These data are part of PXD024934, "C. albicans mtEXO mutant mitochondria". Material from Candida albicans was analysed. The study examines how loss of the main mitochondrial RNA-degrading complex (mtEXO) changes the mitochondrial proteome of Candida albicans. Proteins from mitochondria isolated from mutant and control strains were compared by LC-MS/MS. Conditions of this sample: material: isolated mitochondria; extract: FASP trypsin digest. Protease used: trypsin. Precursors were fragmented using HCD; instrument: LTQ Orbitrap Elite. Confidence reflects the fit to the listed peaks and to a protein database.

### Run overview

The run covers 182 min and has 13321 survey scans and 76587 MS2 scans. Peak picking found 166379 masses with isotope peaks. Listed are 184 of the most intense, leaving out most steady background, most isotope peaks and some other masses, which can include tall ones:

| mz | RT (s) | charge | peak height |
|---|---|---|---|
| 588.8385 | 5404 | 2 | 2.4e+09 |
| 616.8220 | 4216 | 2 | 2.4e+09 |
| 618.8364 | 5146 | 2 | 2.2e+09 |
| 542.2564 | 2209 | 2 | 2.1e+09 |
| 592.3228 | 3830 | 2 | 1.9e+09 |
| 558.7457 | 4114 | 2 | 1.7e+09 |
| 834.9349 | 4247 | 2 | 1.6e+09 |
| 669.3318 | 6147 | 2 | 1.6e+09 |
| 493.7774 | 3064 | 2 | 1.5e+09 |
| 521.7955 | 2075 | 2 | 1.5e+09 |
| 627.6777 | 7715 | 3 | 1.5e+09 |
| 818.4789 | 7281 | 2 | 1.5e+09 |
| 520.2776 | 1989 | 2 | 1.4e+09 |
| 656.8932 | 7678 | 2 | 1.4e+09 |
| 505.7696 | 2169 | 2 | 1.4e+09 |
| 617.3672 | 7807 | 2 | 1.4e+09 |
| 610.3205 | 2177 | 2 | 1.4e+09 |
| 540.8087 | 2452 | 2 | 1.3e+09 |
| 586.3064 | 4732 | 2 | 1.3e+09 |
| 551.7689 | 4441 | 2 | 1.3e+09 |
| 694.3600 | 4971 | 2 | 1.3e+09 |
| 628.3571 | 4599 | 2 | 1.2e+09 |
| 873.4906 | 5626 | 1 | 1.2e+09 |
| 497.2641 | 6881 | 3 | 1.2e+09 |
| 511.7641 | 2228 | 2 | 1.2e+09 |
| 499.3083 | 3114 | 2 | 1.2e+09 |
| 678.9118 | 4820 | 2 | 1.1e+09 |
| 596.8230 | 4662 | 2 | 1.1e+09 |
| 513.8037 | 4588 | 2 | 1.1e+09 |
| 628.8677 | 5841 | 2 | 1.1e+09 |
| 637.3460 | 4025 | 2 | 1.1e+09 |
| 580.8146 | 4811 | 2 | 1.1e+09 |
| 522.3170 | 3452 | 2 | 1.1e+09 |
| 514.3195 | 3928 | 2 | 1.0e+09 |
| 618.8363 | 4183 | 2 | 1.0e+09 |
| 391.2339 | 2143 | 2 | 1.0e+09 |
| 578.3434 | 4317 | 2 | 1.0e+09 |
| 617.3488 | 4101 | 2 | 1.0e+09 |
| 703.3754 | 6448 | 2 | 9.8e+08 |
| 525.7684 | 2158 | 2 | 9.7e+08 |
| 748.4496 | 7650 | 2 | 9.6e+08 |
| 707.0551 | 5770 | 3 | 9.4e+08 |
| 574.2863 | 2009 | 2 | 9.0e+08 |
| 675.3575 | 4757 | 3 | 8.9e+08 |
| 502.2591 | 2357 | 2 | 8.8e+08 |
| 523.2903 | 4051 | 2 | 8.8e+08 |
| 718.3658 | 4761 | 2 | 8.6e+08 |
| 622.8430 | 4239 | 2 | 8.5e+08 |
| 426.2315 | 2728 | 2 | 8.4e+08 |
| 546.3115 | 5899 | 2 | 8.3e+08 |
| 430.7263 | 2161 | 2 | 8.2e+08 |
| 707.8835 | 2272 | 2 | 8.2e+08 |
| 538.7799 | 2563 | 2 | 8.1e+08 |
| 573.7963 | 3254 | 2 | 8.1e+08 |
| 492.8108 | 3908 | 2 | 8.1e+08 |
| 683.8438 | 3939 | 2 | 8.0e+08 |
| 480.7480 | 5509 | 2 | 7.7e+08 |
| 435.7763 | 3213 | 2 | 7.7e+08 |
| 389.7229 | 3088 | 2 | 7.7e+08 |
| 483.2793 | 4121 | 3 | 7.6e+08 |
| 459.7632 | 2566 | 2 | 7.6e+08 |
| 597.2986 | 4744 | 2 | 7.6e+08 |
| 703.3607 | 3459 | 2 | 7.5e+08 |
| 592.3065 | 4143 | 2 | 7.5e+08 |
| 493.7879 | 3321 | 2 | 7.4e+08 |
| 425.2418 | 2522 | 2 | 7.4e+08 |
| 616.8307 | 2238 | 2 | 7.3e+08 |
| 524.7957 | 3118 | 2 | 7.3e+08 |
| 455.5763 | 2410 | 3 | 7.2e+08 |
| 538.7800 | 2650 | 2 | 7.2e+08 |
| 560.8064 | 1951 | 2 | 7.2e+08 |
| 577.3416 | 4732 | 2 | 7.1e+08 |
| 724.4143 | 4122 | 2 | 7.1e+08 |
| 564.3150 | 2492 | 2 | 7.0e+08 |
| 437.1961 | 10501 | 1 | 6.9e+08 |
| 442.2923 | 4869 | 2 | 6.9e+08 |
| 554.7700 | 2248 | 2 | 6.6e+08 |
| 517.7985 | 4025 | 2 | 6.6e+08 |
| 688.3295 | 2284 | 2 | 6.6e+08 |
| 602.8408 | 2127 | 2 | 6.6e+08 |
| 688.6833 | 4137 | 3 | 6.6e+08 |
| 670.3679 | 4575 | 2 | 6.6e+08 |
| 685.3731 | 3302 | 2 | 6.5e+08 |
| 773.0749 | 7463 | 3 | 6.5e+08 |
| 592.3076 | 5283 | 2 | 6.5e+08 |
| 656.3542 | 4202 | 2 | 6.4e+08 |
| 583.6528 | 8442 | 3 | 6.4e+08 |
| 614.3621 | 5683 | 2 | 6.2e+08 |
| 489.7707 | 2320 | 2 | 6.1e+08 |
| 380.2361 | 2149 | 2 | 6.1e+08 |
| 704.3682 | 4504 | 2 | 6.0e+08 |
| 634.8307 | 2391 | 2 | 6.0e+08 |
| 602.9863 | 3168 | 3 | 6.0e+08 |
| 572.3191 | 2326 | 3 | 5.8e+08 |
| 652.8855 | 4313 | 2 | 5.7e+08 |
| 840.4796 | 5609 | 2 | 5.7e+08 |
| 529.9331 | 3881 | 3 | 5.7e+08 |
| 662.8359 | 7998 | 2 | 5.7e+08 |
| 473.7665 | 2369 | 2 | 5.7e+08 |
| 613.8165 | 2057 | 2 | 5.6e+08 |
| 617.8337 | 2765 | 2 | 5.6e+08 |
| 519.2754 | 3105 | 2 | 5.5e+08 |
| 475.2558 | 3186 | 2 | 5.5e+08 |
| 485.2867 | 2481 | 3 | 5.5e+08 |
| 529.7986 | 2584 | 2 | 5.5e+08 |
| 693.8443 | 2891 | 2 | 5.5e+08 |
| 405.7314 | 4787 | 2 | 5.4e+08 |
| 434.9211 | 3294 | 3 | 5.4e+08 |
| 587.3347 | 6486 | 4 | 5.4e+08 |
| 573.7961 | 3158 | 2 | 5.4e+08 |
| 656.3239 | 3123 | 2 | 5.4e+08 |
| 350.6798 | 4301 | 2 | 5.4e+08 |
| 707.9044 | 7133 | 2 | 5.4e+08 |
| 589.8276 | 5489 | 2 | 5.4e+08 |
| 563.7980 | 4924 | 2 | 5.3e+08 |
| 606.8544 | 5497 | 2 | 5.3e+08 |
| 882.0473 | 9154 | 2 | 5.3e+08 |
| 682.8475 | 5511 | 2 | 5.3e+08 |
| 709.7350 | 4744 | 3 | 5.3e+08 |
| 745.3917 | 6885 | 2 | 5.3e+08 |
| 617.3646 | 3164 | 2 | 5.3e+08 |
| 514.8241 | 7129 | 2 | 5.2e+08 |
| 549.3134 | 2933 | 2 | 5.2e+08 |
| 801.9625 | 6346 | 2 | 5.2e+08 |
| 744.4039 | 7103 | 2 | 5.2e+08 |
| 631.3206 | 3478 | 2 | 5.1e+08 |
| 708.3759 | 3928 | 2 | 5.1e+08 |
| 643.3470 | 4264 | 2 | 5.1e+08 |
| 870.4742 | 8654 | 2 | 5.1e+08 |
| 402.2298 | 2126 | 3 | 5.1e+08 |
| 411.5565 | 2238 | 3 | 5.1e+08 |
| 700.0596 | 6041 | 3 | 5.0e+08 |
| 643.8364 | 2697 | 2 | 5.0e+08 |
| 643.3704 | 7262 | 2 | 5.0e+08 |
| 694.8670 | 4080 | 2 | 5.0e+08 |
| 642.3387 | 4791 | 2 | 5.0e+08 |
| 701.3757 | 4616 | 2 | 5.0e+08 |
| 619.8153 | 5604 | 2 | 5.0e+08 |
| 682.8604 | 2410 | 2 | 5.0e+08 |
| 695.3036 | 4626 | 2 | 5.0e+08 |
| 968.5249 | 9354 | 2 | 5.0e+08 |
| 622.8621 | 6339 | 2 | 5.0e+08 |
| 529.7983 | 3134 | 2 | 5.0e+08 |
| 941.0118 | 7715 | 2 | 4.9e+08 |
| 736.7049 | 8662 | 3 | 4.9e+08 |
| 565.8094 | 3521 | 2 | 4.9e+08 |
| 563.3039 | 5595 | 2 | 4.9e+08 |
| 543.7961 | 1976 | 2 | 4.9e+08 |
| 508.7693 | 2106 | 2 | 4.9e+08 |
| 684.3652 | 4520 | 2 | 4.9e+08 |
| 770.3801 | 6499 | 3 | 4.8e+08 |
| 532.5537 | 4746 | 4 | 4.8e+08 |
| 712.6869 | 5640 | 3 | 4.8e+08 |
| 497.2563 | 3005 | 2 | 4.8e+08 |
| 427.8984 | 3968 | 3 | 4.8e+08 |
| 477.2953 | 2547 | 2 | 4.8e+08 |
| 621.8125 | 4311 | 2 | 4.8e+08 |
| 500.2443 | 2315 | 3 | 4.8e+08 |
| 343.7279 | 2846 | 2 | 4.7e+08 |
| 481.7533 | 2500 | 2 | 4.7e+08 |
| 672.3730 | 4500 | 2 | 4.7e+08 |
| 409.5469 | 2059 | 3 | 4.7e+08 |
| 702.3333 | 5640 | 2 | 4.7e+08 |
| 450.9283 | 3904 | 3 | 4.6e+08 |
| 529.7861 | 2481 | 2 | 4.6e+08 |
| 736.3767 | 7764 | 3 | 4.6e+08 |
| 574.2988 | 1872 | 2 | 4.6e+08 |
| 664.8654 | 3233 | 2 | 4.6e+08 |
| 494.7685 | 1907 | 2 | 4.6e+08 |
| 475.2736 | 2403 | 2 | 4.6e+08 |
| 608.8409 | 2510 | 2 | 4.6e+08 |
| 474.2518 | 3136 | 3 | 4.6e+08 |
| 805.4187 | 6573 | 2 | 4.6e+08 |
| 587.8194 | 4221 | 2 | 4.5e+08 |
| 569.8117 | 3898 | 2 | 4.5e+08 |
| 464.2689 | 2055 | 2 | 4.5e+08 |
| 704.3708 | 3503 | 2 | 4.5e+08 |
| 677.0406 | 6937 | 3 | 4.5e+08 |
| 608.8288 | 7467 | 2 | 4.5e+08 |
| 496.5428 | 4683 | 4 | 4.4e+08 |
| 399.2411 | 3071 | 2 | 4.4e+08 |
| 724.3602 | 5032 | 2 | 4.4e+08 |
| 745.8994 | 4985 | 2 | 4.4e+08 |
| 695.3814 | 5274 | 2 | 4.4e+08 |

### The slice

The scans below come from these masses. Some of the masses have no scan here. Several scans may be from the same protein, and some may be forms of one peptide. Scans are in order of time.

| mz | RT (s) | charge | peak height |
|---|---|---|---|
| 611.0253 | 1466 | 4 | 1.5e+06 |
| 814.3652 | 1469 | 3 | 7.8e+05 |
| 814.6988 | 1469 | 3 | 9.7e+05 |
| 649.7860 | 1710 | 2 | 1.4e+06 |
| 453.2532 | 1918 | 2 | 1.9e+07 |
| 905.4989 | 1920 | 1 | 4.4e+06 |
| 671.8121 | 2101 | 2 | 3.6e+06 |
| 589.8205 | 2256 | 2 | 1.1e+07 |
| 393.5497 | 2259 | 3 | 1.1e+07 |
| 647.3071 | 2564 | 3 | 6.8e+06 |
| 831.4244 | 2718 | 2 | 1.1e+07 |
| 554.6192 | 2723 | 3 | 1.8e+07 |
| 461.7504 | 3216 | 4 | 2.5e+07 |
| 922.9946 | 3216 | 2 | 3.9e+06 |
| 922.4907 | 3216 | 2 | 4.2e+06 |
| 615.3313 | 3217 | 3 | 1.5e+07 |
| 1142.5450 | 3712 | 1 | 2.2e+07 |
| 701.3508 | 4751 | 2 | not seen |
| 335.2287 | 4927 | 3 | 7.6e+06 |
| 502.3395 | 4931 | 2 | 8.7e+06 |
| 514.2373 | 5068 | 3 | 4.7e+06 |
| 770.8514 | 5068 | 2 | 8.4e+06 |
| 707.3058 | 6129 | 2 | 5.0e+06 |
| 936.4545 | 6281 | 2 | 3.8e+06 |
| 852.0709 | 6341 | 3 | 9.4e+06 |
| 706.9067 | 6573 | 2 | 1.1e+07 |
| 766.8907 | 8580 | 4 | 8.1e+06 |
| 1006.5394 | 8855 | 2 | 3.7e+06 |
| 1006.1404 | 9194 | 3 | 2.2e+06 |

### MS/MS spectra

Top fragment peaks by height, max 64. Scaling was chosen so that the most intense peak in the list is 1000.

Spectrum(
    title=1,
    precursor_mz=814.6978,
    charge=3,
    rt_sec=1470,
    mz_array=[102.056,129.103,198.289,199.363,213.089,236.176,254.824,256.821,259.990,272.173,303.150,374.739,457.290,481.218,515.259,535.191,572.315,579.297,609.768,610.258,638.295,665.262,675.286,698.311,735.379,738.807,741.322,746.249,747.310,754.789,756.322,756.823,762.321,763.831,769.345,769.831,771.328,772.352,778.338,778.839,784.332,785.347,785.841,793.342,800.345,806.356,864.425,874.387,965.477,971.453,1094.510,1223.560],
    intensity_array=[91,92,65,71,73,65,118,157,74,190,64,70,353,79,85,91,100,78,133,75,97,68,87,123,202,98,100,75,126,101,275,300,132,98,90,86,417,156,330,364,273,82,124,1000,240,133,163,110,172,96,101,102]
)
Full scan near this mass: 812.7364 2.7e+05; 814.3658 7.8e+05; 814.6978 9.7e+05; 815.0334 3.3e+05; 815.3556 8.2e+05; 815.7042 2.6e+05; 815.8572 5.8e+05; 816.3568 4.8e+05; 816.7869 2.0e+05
What each peak is: 457.29 is y4, 735.38 is y6, 272.17 is y2, 965.48 is y8, 864.43 is y7, 609.77 is b10^2, 874.39 is b7, 1223.56 is y10, 1094.51 is y9, 572.32 is y5, 738.81 is b12^2, 102.06 is E immonium, 515.26 is b4, 481.22 is b8^2
Peptide: KRDDTEESQEEETEYDGKPR via the M+1 peak (near certain, 98%)
Source protein: Coatomer subunit beta (SEC26, Q5A6M6)

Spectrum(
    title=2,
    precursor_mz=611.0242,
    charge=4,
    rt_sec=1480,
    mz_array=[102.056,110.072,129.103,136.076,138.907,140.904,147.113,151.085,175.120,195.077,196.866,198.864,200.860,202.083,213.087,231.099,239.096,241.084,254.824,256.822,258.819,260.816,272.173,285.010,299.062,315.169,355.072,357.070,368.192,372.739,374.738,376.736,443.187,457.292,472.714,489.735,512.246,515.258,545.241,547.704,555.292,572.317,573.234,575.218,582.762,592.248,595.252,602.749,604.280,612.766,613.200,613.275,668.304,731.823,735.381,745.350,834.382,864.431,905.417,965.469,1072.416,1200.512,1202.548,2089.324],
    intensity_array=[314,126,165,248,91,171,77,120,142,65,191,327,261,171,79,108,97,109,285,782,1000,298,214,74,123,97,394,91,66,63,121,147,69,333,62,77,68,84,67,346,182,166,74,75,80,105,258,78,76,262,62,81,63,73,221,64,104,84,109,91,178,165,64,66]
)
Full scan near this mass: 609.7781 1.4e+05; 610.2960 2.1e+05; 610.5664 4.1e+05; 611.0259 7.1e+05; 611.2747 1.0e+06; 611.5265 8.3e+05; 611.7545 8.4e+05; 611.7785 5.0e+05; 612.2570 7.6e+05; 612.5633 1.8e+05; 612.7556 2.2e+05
What each peak is: 457.29 is y4, 102.06 is E immonium, 136.08 is Y immonium, 735.38 is y6, 272.17 is y2, 555.29 is y5-NH3, 572.32 is y5, 1200.51 is b10-H2O, 175.12 is y1, 965.47 is y8, 515.26 is b4, 864.43 is y7, 731.82 is y12-H2O^2, 545.24 is b9^2, 368.19 is y6^2, 745.35 is b6
Peptide: KRDDTEESQEEETEYDGKPR (near certain, 99%)
Source protein: Coatomer subunit beta (SEC26, Q5A6M6)

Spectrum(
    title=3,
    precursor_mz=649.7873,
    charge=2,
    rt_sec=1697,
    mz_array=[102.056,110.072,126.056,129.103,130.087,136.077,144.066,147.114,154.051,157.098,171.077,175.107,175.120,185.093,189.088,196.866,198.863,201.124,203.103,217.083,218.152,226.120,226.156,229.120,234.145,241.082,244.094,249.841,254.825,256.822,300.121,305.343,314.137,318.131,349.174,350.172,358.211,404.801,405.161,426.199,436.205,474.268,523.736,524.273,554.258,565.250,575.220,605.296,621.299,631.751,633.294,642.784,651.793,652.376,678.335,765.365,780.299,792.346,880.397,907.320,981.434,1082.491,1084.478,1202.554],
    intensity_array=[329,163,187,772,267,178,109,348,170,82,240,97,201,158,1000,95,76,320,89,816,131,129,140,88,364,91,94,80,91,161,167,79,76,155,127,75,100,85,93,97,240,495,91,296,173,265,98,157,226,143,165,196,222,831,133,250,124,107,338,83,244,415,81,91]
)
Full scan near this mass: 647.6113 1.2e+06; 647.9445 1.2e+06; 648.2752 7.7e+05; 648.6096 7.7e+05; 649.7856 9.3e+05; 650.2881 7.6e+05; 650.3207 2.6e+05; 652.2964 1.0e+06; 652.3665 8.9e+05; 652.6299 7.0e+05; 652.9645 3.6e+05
What each peak is: 189.09 is a2, 217.08 is b2, 129.10 is y1-H2O, 1082.49 is y10, 234.15 is y2, 147.11 is y1, 880.40 is y8, 102.06 is E immonium, 130.09 is y1-NH3, 565.25 is y5, 765.37 is y7, 981.43 is y9, 436.21 is y4, 300.12 is b3-H2O, 318.13 is b3, 678.34 is y6, 349.17 is y3, 405.16 is int(TTDS)
Peptide: SETTDSLESDSK (near certain, 99%)
Source protein: Coatomer subunit beta (SEC26, Q5A6M6)

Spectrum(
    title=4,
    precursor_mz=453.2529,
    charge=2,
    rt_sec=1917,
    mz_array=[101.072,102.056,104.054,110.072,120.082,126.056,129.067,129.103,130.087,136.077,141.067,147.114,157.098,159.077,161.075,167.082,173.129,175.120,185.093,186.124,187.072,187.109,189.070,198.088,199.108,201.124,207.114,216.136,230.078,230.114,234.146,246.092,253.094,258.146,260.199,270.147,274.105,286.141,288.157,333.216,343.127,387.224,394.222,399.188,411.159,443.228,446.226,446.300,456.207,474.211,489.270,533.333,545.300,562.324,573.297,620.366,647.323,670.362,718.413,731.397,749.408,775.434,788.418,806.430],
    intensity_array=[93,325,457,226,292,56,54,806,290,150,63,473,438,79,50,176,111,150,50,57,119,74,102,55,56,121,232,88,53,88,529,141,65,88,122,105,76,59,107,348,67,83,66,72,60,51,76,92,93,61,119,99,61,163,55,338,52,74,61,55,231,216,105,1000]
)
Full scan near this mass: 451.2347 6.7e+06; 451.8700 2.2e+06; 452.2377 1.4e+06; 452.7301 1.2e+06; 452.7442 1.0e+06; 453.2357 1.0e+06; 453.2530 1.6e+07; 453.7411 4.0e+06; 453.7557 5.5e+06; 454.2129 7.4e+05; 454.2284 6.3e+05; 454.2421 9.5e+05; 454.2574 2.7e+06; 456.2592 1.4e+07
What each peak is: 806.43 is y8, 129.10 is a2, 234.15 is y2, 147.11 is y1, 157.10 is b2, 333.22 is y3, 620.37 is y6, 102.06 is E immonium, 130.09 is y1-NH3, 749.41 is y7, 201.12 is int(SL), 187.07 is int(GE), 173.13 is int(SL-CO), 288.16 is int(SSL), 270.15 is int(SSL-H2O), 788.42 is y8-H2O, 533.33 is y5, 446.30 is y4, 216.14 is y2-H2O, 258.15 is a3, 387.22 is int(SSLV), 159.08 is int(GE-CO), 274.11 is int(GES), 187.11 is int(VS), 286.14 is b3, 731.40 is y7-H2O
Peptide: VGESSLVSK (near certain, 99%)
Source protein: Coatomer subunit beta (SEC26, Q5A6M6)

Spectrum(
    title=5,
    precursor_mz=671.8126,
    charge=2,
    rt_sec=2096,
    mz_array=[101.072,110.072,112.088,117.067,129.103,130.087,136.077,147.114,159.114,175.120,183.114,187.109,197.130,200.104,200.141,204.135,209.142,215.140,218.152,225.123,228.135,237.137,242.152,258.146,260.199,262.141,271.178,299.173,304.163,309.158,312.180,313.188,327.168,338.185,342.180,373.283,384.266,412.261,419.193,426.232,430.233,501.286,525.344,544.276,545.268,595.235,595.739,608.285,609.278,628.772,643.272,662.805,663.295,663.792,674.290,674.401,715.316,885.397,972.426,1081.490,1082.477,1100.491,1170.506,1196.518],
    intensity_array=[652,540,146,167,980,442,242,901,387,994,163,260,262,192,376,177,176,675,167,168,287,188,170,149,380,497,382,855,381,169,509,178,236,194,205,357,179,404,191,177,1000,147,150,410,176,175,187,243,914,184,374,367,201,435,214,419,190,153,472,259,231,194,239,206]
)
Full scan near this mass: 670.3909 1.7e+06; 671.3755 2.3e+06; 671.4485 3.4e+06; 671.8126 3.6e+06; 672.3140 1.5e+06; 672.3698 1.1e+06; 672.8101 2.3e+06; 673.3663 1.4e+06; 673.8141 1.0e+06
What each peak is: 430.23 is int(LQST), 129.10 is y1-H2O, 147.11 is y1, 215.14 is a2, 101.07 is Q immonium, 262.14 is y2, 972.43 is y9, 130.09 is y1-NH3, 662.81 is parent-H2O^2, 1081.49 is b10, 1082.48 is y10-H2O, 1196.52 is b11, 663.30 is parent-NH3^2, 1100.49 is y10, 225.12 is b2-H2O, 885.40 is y8
Peptide: ELQSTALSNDDK, carrying a sodium ion in place of a proton (+21.982 Da) at an undetermined site (toss-up, 40%)
Source protein: Coatomer subunit beta (SEC26, Q5A6M6), if the peptide is right

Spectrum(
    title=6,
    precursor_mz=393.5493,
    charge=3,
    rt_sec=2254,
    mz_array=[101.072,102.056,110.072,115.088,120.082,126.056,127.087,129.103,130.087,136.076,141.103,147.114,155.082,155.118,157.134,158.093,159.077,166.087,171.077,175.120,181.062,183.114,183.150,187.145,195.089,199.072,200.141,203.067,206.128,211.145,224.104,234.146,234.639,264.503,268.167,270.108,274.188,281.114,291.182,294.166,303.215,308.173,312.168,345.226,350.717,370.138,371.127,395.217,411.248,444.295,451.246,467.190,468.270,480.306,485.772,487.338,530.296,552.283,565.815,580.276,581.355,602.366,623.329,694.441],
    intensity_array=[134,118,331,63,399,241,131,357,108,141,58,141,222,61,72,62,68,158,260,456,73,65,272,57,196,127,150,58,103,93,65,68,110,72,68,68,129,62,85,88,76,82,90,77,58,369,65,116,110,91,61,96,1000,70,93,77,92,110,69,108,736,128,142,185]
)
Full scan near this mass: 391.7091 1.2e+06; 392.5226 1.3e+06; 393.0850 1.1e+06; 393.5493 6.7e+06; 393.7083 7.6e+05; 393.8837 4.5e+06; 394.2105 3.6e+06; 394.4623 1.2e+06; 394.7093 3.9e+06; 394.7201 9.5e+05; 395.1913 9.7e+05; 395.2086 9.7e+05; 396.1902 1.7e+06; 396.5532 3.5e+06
What each peak is: 468.27 is y4, 581.36 is y5, 175.12 is y1, 370.14 is b4-H2O, 110.07 is H immonium, 183.15 is int(PI-CO), 155.08 is int(GP), 195.09 is int(GH), 694.44 is y6, 101.07 is a1, 127.09 is int(GP-CO), 274.19 is y2, 199.07 is b2-NH3, 234.64 is y4^2, 411.25 is y3, 580.28 is b6-H2O, 206.13 is y3^2, 467.19 is b5-H2O, 211.15 is int(PI), 291.18 is y5^2, 308.17 is int(IGH), 268.17 is int(GPI), 270.11 is int(DGP), 158.09 is y1-NH3, 451.25 is y4-NH3, 203.07 is int(SD)
Peptide: QSDGPIIGHVR (near certain, 99%)
Source protein: Coatomer subunit beta (SEC26, Q5A6M6)

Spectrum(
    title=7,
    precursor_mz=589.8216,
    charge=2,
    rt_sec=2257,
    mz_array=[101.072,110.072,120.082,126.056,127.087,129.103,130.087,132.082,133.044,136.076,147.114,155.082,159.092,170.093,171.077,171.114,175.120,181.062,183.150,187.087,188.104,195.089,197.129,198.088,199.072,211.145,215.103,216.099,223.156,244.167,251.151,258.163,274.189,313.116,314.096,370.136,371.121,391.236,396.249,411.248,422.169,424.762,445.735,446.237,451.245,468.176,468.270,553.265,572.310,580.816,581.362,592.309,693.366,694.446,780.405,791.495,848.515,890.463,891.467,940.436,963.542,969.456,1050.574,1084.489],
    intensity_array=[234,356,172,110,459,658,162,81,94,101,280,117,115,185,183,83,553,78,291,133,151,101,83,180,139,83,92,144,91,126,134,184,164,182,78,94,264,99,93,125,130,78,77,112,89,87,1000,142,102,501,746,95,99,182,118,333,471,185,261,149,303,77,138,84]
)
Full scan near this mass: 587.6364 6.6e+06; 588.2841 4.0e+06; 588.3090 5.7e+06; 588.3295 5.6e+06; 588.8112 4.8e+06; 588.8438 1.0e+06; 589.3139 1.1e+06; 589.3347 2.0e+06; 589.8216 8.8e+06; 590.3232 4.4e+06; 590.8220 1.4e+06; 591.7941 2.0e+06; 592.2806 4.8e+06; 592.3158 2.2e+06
The same neutral mass as scan 6, in a different charge state and at about the same time. The peaks in common include that scan's y1, y2, y3, y4 and y6.
What each peak is: 468.27 is y4, 175.12 is y1, 580.82 is parent-H2O^2, 848.52 is y8, 127.09 is int(GP-CO), 110.07 is H immonium, 791.50 is y7, 963.54 is y9, 183.15 is int(PI-CO), 371.12 is b4-NH3, 101.07 is a1, 694.45 is y6, 313.12 is b3-H2O, 198.09 is b2-H2O, 274.19 is y2, 188.10 is a2, 216.10 is b2, 199.07 is b2-NH3, 1050.57 is y10, 411.25 is y3, 155.08 is int(GP), 195.09 is int(GH), 693.37 is b7-H2O, 370.14 is b4-H2O, 396.25 is y7^2, 451.25 is y4-NH3, 468.18 is b5-NH3, 171.11 is int(IG), 211.15 is int(PI), 424.76 is y8^2, 314.10 is b3-NH3
Peptide: QSDGPIIGHVR (near certain, 99%)
Source protein: Coatomer subunit beta (SEC26, Q5A6M6)

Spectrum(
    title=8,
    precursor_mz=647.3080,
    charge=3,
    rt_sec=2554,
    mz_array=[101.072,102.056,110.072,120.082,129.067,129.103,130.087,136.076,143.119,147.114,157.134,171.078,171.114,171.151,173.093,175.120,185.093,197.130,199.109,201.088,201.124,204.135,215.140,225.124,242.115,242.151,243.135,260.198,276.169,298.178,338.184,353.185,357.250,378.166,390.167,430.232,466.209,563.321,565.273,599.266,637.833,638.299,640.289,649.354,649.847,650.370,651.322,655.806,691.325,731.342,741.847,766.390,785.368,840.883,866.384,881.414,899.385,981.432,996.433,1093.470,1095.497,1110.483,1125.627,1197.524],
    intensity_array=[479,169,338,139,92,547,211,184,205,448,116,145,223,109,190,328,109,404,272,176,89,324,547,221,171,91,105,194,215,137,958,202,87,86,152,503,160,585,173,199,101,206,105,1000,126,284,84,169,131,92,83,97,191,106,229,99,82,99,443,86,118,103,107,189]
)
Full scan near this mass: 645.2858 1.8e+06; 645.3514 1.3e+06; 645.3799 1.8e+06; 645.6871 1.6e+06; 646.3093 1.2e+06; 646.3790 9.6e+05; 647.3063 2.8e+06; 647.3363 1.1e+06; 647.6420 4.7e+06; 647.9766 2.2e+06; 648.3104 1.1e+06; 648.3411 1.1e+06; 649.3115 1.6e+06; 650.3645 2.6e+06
What each peak is: 338.18 is y2, 215.14 is a2, 430.23 is int(LQST), 101.07 is Q immonium, 996.43 is y8, 175.12 is y1, 225.12 is b2-H2O, 638.30 is y5, 353.19 is b3-H2O, 599.27 is y10^2, 785.37 is y14^2, 1197.52 is y10, 136.08 is Y immonium, 102.06 is a1, 655.81 is y11^2, 691.33 is y12^2, 840.88 is y15-NH3^2, 243.14 is b2, 1110.48 is y9, 881.41 is y7, 766.39 is y6, 1093.47 is y9-NH3, 741.85 is y13^2
Peptide: ELQSTALSNDDKNADYR (near certain, 99%)
Source protein: Coatomer subunit beta (SEC26, Q5A6M6)

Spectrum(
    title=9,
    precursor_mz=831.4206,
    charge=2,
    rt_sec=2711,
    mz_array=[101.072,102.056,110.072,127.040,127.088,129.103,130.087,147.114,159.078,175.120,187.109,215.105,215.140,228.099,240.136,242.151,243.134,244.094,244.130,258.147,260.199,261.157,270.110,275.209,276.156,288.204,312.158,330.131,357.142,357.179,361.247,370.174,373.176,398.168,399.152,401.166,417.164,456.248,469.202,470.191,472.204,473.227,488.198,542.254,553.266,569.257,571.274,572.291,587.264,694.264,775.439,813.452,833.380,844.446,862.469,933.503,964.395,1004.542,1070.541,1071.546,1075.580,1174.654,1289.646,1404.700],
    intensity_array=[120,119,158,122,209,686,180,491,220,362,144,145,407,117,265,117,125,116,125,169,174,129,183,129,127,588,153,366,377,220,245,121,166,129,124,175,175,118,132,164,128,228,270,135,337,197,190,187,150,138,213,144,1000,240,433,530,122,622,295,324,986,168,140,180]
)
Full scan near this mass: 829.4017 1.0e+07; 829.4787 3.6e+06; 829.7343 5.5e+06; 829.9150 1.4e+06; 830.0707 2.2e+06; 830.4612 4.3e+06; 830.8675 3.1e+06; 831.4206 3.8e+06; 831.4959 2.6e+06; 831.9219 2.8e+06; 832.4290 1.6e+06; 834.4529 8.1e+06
What each peak is: 1075.58 is y11, 129.10 is y1-H2O, 1004.54 is y10, 933.50 is y9, 147.11 is y1, 862.47 is y8, 330.13 is int(VDD), 488.20 is b5, 240.14 is b3-H2O, 844.45 is y8-H2O, 357.18 is int(NEL), 159.08 is b2, 775.44 is y7, 569.26 is b6-H2O, 130.09 is y1-NH3, 1404.70 is y14, 417.16 is int(SVDD), 401.17 is int(DDVA), 258.15 is b3, 1174.65 is y12, 373.18 is b4, 470.19 is b5-H2O, 587.26 is b6, 275.21 is y2, 102.06 is E immonium, 242.15 is int(VAA)
Peptide: ASVDDVAAASGSNELKK (very likely, 90%)
Source protein: Coatomer subunit beta (SEC26, Q5A6M6)

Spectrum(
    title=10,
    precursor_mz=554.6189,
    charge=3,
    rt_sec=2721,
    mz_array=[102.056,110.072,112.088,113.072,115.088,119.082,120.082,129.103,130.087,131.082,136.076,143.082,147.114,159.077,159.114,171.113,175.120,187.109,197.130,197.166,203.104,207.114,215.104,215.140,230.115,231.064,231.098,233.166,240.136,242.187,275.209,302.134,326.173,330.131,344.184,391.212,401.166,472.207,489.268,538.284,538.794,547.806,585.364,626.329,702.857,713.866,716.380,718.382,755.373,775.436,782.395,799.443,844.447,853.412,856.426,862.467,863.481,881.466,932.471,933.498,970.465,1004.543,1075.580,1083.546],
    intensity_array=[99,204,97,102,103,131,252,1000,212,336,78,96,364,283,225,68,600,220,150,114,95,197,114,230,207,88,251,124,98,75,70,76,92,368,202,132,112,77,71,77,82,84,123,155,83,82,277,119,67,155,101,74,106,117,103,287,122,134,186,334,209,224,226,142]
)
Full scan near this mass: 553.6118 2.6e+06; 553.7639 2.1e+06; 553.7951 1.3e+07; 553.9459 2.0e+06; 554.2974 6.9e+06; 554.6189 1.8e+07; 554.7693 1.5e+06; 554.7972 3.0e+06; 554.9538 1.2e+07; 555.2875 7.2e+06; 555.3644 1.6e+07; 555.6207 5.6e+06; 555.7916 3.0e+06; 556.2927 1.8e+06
Same neutral mass as scan 9, in a different charge state and at about the same time. Recurring here: that scan's b2, y1, y2, y7, y8, y9, y10 and y11.
What each peak is: 129.10 is y1-H2O, 330.13 is int(VDD), 147.11 is y1, 131.08 is a2, 933.50 is y9, 862.47 is y8, 159.08 is b2, 1075.58 is y11, 1004.54 is y10, 130.09 is y1-NH3, 230.12 is int(AAS), 775.44 is y7, 401.17 is int(DDVA), 102.06 is E immonium, 240.14 is b3-H2O, 702.86 is y14^2, 302.13 is int(SVD), 275.21 is y2
Peptide: ASVDDVAAASGSNELKK (near certain, 99%)
Source protein: Coatomer subunit beta (SEC26, Q5A6M6)

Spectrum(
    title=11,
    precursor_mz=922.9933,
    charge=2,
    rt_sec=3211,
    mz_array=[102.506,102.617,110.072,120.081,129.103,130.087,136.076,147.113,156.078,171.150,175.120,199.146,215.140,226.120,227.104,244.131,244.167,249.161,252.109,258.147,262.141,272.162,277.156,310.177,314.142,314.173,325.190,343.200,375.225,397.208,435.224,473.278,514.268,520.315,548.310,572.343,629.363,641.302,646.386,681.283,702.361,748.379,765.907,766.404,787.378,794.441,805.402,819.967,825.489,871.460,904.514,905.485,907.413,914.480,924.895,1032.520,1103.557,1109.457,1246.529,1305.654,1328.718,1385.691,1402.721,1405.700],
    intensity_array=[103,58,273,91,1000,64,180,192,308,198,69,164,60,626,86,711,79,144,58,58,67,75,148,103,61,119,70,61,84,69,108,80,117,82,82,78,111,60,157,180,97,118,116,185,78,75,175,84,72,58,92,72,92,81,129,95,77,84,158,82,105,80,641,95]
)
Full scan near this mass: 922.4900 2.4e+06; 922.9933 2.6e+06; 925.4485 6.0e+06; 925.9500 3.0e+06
What each peak is: 129.10 is y1-H2O, 1402.72 is y13, 110.07 is H immonium, 171.15 is a2, 147.11 is y1, 766.40 is y14^2 isotope, 136.08 is Y immonium, 805.40 is y7, 199.15 is b2, 314.17 is b3, 748.38 is y6, 514.27 is y4, 765.91 is y14^2, 310.18 is y2, 1032.52 is y9, 120.08 is F immonium, 1305.65 is y12, 1385.69 is y13-NH3, 1103.56 is y10, 794.44 is b8-H2O, 130.09 is y1-NH3, 343.20 is int(VDK)
Peptide: VVDKPTTANIGPHGFYK via the M+1 peak (near certain, 99%)
Source protein: Coatomer subunit beta (SEC26, Q5A6M6)

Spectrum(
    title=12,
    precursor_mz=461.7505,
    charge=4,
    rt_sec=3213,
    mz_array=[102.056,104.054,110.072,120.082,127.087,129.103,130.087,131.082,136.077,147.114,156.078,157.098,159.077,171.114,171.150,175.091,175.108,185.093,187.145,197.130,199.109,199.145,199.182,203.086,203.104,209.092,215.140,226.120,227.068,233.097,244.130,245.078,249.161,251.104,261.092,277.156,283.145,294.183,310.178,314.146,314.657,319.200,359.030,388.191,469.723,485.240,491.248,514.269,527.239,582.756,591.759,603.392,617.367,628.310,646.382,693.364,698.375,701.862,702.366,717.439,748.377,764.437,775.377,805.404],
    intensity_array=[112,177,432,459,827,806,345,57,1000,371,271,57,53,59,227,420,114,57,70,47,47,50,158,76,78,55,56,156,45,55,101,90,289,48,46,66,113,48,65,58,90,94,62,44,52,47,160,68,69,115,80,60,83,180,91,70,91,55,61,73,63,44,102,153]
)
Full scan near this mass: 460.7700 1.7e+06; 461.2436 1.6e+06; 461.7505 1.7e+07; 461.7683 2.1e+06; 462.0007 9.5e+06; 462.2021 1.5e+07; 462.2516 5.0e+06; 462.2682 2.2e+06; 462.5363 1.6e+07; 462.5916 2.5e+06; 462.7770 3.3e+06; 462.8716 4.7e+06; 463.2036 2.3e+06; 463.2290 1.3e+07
What each peak is: 136.08 is Y immonium, 129.10 is y1-H2O, 120.08 is F immonium, 110.07 is H immonium, 147.11 is y1, 130.09 is y1-NH3, 171.15 is a2, 805.40 is y7, 514.27 is y4, 310.18 is y2, 748.38 is y6, 702.37 is y13^2 isotope, 701.86 is y13^2, 199.15 is b2, 485.24 is int(PTTAN)
Peptide: VVDKPTTANIGPHGFYK (very likely, 90%)
Source protein: Coatomer subunit beta (SEC26, Q5A6M6)
Likely co-fragmented peptide: AMEDYFHGDTAK (3+), giving 203.09 is b2, 319.20 is y3, 491.25 is y5, 628.31 is y6, 775.38 is y7

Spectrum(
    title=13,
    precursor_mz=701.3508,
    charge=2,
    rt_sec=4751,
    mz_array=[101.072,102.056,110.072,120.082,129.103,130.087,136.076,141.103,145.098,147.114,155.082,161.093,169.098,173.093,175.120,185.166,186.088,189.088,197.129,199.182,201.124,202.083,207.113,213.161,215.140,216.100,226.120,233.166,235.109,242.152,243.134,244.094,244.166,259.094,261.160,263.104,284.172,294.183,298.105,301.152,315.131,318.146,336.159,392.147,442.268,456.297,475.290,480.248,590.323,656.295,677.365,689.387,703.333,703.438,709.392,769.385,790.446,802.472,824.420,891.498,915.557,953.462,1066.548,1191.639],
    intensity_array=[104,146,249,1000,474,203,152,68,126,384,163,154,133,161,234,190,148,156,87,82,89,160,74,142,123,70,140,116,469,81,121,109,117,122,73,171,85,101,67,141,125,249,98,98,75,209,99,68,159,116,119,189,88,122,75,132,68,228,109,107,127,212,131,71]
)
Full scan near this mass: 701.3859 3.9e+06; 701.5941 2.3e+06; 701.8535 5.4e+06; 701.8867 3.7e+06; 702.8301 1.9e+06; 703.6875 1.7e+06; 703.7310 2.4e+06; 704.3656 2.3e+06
What each peak is: 120.08 is F immonium, 129.10 is y1-H2O, 147.11 is y1, 318.15 is b3-H2O, 953.46 is y8, 130.09 is y1-NH3, 189.09 is b2, 161.09 is a2, 102.06 is E immonium, 1066.55 is y9, 824.42 is y7, 294.18 is y2, 336.16 is b3, 709.39 is y6, 480.25 is y4
Peptide: TSFLEDTKDAFK (near certain, 99%)
Source protein: Coatomer subunit beta (SEC26, Q5A6M6)

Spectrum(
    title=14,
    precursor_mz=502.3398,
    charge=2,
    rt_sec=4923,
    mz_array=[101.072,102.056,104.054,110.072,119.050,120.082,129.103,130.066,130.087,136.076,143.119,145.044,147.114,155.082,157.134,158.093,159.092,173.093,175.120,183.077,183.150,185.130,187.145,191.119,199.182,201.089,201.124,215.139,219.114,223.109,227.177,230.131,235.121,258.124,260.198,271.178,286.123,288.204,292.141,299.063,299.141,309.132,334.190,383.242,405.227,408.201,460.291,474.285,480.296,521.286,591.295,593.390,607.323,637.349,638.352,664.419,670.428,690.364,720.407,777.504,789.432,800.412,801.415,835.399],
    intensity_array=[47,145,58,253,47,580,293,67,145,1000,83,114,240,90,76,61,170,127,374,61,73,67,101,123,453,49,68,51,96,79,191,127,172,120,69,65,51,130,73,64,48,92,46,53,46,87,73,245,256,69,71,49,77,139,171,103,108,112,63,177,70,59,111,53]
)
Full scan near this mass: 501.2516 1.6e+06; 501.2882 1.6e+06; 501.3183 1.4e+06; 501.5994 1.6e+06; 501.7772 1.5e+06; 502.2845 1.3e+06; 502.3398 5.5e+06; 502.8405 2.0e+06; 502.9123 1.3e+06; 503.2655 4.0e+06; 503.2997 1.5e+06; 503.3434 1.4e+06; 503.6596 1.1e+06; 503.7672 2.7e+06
What each peak is: 199.18 is a2, 129.10 is y1-H2O, 480.30 is y4, 110.07 is H immonium, 147.11 is y1, 227.18 is b2, 777.50 is y7, 130.09 is y1-NH3, 664.42 is y6, 383.24 is y3, 334.19 is int(PHV)
Peptide: LILALPHVK (near certain, 98%)
Source protein: Coatomer subunit beta (SEC26, Q5A6M6)

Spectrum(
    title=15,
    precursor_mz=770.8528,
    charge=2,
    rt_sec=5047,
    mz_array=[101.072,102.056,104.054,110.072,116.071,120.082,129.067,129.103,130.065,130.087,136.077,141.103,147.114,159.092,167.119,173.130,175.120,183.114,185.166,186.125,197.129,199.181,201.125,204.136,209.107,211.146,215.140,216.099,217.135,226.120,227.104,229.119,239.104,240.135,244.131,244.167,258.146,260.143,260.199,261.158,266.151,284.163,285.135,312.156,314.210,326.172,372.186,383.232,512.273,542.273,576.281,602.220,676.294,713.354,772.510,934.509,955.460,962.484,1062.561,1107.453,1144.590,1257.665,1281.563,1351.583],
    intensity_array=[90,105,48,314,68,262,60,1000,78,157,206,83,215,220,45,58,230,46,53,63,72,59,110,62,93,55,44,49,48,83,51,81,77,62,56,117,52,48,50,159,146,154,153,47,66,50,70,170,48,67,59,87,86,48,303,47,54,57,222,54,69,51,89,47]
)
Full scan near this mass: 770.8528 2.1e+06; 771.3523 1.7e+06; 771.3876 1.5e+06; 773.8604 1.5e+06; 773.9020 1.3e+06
What each peak is: 129.10 is y1-H2O, 120.08 is F immonium, 159.09 is W immonium, 147.11 is y1, 261.16 is y2, 130.09 is y1-NH3, 102.06 is E immonium, 1281.56 is y9, 372.19 is y3-H2O, 576.28 is y4, 244.13 is y2-NH3, 260.14 is b2, 104.05 is M immonium
Peptide: KMWNEFEWENK (very likely, 90%)
Source protein: Coatomer subunit beta (SEC26, Q5A6M6)

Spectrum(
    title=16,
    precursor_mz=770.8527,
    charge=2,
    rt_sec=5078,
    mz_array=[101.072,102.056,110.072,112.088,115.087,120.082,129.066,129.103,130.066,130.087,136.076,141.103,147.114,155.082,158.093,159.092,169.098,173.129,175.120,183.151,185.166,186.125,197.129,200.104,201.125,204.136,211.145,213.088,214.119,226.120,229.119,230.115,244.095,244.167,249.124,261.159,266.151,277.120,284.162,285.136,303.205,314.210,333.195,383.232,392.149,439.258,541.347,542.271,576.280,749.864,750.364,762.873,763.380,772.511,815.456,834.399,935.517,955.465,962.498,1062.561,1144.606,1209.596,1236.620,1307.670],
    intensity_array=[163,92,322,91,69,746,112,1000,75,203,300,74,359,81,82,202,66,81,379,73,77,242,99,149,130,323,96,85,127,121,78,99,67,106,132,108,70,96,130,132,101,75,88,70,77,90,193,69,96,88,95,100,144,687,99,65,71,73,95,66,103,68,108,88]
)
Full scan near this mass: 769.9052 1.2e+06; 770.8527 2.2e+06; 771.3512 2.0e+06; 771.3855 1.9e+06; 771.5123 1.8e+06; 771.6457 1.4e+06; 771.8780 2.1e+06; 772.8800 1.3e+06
Same precursor as scan 15. The peaks in common include that scan's y1, y2 and y4.
What each peak is: 129.10 is y1-H2O, 120.08 is F immonium, 147.11 is y1, 130.09 is y1-NH3, 159.09 is W immonium, 261.16 is y2, 576.28 is y4, 102.06 is E immonium
Peptide: KMWNEFEWENK (very likely, 90%)
Source protein: Coatomer subunit beta (SEC26, Q5A6M6)

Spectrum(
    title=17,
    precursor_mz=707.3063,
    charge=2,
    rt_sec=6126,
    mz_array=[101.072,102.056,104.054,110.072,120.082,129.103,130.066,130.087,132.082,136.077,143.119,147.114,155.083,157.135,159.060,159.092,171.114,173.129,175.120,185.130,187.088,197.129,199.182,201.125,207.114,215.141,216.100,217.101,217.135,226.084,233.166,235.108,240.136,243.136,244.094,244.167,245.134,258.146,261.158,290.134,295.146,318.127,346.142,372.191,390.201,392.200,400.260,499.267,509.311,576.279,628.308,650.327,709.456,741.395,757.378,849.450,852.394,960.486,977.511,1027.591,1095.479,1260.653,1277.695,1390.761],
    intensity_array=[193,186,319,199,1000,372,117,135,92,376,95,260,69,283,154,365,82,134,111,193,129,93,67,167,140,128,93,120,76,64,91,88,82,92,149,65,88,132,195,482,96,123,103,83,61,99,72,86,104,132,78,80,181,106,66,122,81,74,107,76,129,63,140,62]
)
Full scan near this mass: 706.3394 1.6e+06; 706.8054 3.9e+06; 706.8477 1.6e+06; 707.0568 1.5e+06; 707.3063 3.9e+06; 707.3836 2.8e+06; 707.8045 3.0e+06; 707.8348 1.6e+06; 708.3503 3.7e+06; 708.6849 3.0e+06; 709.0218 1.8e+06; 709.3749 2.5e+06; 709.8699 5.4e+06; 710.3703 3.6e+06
What each peak is: 120.08 is F immonium, 290.13 is a2, 129.10 is y1-H2O, 159.09 is W immonium, 104.05 is M immonium, 147.11 is y1, 261.16 is y2, 102.06 is E immonium, 130.09 is y1-NH3, 576.28 is y4, 1095.48 is y8, 318.13 is b2, 372.19 is y3-H2O, 852.39 is y6, 390.20 is y3
Peptide: MWNEFEWENK via the M+1 peak (near certain, 99%)
Source protein: Coatomer subunit beta (SEC26, Q5A6M6)

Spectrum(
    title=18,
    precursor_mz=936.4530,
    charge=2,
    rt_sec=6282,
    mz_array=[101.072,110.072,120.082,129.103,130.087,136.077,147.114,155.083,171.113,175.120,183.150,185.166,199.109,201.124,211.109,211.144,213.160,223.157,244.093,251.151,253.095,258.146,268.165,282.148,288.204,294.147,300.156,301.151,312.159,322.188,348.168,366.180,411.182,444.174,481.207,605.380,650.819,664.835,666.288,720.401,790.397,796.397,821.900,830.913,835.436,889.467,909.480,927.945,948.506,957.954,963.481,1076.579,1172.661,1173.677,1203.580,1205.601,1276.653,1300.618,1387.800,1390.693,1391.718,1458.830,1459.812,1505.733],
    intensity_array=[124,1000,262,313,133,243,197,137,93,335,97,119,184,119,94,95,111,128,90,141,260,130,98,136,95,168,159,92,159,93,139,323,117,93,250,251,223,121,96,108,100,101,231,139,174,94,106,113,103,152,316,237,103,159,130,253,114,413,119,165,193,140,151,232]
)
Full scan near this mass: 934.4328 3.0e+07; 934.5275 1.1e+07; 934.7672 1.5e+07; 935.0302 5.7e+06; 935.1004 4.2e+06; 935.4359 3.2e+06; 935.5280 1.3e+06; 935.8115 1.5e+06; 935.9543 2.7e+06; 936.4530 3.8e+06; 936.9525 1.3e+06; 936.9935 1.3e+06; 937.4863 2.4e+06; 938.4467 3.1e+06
What each peak is: 110.07 is H immonium, 175.12 is y1, 366.18 is b3, 120.08 is F immonium, 253.10 is int(HD), 605.38 is y5, 481.21 is b4, 1076.58 is y9, 1505.73 is y13, 821.90 is y14^2, 835.44 is y7, 1390.69 is y12, 300.16 is int(DAI), 251.15 is int(LH), 348.17 is b3-H2O, 223.16 is int(LH-CO), 101.07 is Q immonium, 201.12 is a2, 185.17 is int(IV-CO), 1276.65 is y11, 213.16 is int(IV), 720.40 is y6, 666.29 is b6, 211.11 is b2-H2O, 322.19 is y2
Peptide: DLHDNAEQIDDAIVFR via the M+1 peak (near certain, 99%)
Source protein: Coatomer subunit beta (SEC26, Q5A6M6)

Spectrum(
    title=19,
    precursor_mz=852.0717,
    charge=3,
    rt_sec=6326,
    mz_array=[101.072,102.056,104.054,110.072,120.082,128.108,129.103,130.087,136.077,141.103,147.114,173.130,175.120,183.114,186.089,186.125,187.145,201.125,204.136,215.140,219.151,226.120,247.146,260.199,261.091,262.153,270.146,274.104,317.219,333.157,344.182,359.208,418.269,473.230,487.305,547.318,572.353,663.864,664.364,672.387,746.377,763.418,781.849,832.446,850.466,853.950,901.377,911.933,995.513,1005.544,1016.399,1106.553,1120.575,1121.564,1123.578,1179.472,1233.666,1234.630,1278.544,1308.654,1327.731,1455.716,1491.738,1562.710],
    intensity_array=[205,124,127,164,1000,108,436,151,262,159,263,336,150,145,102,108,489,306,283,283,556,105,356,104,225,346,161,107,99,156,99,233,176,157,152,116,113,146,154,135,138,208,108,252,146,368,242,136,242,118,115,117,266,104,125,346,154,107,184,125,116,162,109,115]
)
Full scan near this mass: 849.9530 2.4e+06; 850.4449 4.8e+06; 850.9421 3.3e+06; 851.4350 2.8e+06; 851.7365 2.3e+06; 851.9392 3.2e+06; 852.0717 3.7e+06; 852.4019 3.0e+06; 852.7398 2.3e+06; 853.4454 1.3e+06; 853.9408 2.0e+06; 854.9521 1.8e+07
What each peak is: 120.08 is F immonium, 262.15 is y2, 1179.47 is y10, 173.13 is a2, 201.13 is b2, 136.08 is Y immonium, 901.38 is y8, 101.07 is Q immonium, 1278.54 is y11, 110.07 is H immonium, 270.15 is b3-H2O, 175.12 is y1, 183.11 is b2-H2O, 911.93 is y16^2, 1016.40 is y9, 1562.71 is y14, 781.85 is y14^2, 274.10 is int(SAD)
Peptide: VTSADTGVIFGNIVYDGQHSDDSR via the M+1 peak (very likely, 90%)
Source protein: Coatomer subunit beta (SEC26, Q5A6M6)

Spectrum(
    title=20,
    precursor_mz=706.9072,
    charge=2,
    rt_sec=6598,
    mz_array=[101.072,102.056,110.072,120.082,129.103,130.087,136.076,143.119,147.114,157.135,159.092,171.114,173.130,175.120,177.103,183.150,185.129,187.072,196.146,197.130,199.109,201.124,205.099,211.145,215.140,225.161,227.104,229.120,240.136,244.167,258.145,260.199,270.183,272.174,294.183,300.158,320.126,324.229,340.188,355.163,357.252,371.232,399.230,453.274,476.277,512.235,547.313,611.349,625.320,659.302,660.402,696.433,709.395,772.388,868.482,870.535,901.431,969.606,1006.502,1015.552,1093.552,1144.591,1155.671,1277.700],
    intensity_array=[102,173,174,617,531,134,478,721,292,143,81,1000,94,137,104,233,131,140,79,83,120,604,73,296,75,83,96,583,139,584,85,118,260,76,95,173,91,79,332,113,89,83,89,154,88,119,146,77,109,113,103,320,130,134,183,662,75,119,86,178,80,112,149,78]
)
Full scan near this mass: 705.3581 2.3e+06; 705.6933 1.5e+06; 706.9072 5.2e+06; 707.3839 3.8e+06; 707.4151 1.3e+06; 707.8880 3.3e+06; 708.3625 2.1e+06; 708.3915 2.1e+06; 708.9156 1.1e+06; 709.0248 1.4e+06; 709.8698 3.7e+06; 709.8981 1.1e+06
What each peak is: 870.54 is y8, 129.10 is y1-H2O, 147.11 is y1, 102.06 is E immonium, 1155.67 is y11, 547.31 is y5, 240.14 is b3-H2O, 130.09 is y1-NH3, 969.61 is y9, 260.20 is y2, 660.40 is y6, 476.28 is y4, 258.15 is b3, 371.23 is y3-H2O
Peptide: GSIGEVPIIASELK (near certain, 99%)
Source protein: Coatomer subunit beta (SEC26, Q5A6M6)
Likely co-fragmented peptide: AVVEFGDPIEIPK (2+), giving 171.11 is b2, 244.17 is y2, 270.18 is b3, 357.25 is y3, 399.23 is b4, 696.43 is y6, 868.48 is y8, 1015.55 is y9, 1144.59 is y10

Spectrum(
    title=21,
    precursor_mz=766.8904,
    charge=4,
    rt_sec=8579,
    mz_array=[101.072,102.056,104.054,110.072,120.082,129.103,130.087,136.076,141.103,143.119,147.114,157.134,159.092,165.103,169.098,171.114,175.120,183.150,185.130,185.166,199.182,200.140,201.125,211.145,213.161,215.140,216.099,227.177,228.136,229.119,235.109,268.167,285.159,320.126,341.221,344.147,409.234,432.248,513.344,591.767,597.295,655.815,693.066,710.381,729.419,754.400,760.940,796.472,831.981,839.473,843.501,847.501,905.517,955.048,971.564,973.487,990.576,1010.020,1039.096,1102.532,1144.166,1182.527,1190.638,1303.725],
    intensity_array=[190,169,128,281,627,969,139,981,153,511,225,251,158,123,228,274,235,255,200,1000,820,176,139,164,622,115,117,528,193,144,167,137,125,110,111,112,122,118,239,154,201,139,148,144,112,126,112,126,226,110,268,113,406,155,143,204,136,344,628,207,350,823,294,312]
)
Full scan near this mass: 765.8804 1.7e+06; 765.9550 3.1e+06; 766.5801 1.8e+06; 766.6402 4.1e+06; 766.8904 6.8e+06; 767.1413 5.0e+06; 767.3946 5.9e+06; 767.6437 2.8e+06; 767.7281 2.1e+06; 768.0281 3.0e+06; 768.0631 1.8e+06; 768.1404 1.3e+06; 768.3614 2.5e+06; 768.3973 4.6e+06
What each peak is: 185.17 is a2, 136.08 is Y immonium, 1182.53 is y10, 120.08 is F immonium, 213.16 is b2, 110.07 is H immonium, 175.12 is y1, 101.07 is Q immonium, 102.06 is E immonium, 591.77 is y10^2, 655.82 is y11^2, 104.05 is M immonium, 341.22 is int(ILN)
Peptide: IVILNDVHVDIMDYIKPATC[Carbamidomethyl]SESQFR via the M+1 peak (toss-up, 45%); or IVILN[Deamidated]DVHVDIMDYIKPATC[Carbamidomethyl]SESQFR (long shot, 15%)
Source protein: Coatomer subunit beta (SEC26, Q5A6M6), if the peptide is right

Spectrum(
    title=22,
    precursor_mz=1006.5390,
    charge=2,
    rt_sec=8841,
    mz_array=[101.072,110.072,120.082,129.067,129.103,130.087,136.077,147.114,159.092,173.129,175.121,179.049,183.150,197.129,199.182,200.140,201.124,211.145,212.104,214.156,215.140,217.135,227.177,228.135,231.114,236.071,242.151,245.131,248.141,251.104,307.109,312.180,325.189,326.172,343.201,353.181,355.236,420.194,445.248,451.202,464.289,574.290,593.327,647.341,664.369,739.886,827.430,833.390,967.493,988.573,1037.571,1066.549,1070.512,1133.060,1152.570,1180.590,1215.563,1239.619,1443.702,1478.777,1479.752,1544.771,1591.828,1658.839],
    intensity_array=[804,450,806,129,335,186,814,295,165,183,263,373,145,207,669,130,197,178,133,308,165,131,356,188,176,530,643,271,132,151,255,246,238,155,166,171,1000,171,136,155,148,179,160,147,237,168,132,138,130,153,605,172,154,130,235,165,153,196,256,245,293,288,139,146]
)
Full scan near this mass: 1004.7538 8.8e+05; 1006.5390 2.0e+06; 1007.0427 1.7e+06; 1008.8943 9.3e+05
What each peak is: 355.24 is b3, 136.08 is Y immonium, 120.08 is F immonium, 101.07 is Q immonium, 199.18 is a2, 1037.57 is y9, 227.18 is b2, 129.10 is y1-H2O, 147.11 is y1, 1544.77 is y14, 325.19 is int(QLT-H2O), 664.37 is y6, 1239.62 is y11, 130.09 is y1-NH3, 574.29 is int(PIYAE), 343.20 is int(QLT), 593.33 is y5, 326.17 is int(DPI), 464.29 is y4, 647.34 is y6-NH3, 445.25 is int(PIYA), 827.43 is y7
Peptide: IIQLTGFSDPIYAEAFVK (very likely, 90%)
Source protein: Coatomer subunit beta (SEC26, Q5A6M6)

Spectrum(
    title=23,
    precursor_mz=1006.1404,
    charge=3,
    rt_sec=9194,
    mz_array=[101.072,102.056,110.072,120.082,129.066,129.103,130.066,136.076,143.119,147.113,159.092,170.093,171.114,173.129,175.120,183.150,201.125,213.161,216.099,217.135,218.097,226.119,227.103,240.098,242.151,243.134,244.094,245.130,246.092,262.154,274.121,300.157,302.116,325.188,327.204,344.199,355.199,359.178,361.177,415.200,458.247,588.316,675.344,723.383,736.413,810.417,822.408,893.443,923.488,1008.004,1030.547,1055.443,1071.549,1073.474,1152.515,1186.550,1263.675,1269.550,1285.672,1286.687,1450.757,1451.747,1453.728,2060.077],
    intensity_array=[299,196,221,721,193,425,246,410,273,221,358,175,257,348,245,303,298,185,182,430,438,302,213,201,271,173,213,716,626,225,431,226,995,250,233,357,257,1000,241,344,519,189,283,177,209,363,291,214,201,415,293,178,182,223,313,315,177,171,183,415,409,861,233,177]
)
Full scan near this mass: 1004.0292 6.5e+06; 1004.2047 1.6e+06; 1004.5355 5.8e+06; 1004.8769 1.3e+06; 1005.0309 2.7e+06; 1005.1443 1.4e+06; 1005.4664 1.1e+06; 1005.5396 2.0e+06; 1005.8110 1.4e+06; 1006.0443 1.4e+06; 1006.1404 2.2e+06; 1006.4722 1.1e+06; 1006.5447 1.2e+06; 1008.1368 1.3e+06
What each peak is: 120.08 is F immonium, 245.13 is a3, 136.08 is Y immonium, 810.42 is y7, 101.07 is Q immonium, 175.12 is y1, 262.15 is y2, 923.49 is y8, 102.06 is E immonium, 723.38 is y6
Peptide: GTNMQC[Carbamidomethyl]LTPGAVIGEEC[Carbamidomethyl]QFLSANLYSR (toss-up, 60%)
Source protein: Coatomer subunit beta (SEC26, Q5A6M6), if the peptide is right

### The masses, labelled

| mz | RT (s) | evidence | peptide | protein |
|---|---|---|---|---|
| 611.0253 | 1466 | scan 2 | KRDDTEESQEEETEYDGKPR | SEC26 |
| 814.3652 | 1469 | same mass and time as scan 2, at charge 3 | KRDDTEESQEEETEYDGKPR | SEC26 |
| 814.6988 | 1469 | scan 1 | KRDDTEESQEEETEYDGKPR via the M+1 peak | SEC26 |
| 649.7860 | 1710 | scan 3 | SETTDSLESDSK | SEC26 |
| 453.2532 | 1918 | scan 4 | VGESSLVSK | SEC26 |
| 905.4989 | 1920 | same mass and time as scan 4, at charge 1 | VGESSLVSK | SEC26 |
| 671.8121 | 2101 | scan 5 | ELQSTALSNDDK with a sodium ion in place of a proton (+21.982 Da); the site is not settled (only a guess) | SEC26, if the peptide is right |
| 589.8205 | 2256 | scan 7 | QSDGPIIGHVR | SEC26 |
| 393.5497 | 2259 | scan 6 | QSDGPIIGHVR | SEC26 |
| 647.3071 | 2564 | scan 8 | ELQSTALSNDDKNADYR | SEC26 |
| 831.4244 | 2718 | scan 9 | ASVDDVAAASGSNELKK | SEC26 |
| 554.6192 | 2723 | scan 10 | ASVDDVAAASGSNELKK | SEC26 |
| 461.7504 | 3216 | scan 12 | VVDKPTTANIGPHGFYK | SEC26 |
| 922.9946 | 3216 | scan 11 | VVDKPTTANIGPHGFYK via the M+1 peak | SEC26 |
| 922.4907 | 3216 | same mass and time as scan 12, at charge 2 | VVDKPTTANIGPHGFYK | SEC26 |
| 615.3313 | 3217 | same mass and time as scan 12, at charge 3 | VVDKPTTANIGPHGFYK | SEC26 |
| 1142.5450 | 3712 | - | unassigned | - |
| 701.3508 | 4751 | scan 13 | TSFLEDTKDAFK | SEC26 |
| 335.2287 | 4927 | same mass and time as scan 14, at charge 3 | LILALPHVK | SEC26 |
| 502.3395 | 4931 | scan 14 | LILALPHVK | SEC26 |
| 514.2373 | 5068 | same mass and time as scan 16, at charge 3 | KMWNEFEWENK | SEC26 |
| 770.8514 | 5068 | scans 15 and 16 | KMWNEFEWENK | SEC26 |
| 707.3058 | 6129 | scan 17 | MWNEFEWENK via the M+1 peak | SEC26 |
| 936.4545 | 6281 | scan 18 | DLHDNAEQIDDAIVFR via the M+1 peak | SEC26 |
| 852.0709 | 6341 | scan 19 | VTSADTGVIFGNIVYDGQHSDDSR via the M+1 peak | SEC26 |
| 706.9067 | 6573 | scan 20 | GSIGEVPIIASELK | SEC26 |
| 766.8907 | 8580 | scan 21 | IVILNDVHVDIMDYIKPATC[Carbamidomethyl]SESQFR via the M+1 peak (only a guess) | SEC26, if the peptide is right |
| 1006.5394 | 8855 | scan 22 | IIQLTGFSDPIYAEAFVK | SEC26 |
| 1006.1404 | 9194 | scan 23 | GTNMQC[Carbamidomethyl]LTPGAVIGEEC[Carbamidomethyl]QFLSANLYSR (uncertain) | SEC26, if the peptide is right |

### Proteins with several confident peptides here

- Scans 1, 2, 3, 4, 6, 7, 8, 9, 10, 11, 12, 13, 14, 15, 16, 17, 18, 19, 20 and 22: 15 peptides of Coatomer subunit beta (SEC26, Q5A6M6). These scans cover residues 358-374, 436-444, 475-488, 491-510, 530-541, 598-606, 634-645, 662-677, 688-704, 714-731, 766-782, 789-812, 839-849 and 911-921 of its 952 residues. Scans 5, 21 and 23 may belong here too.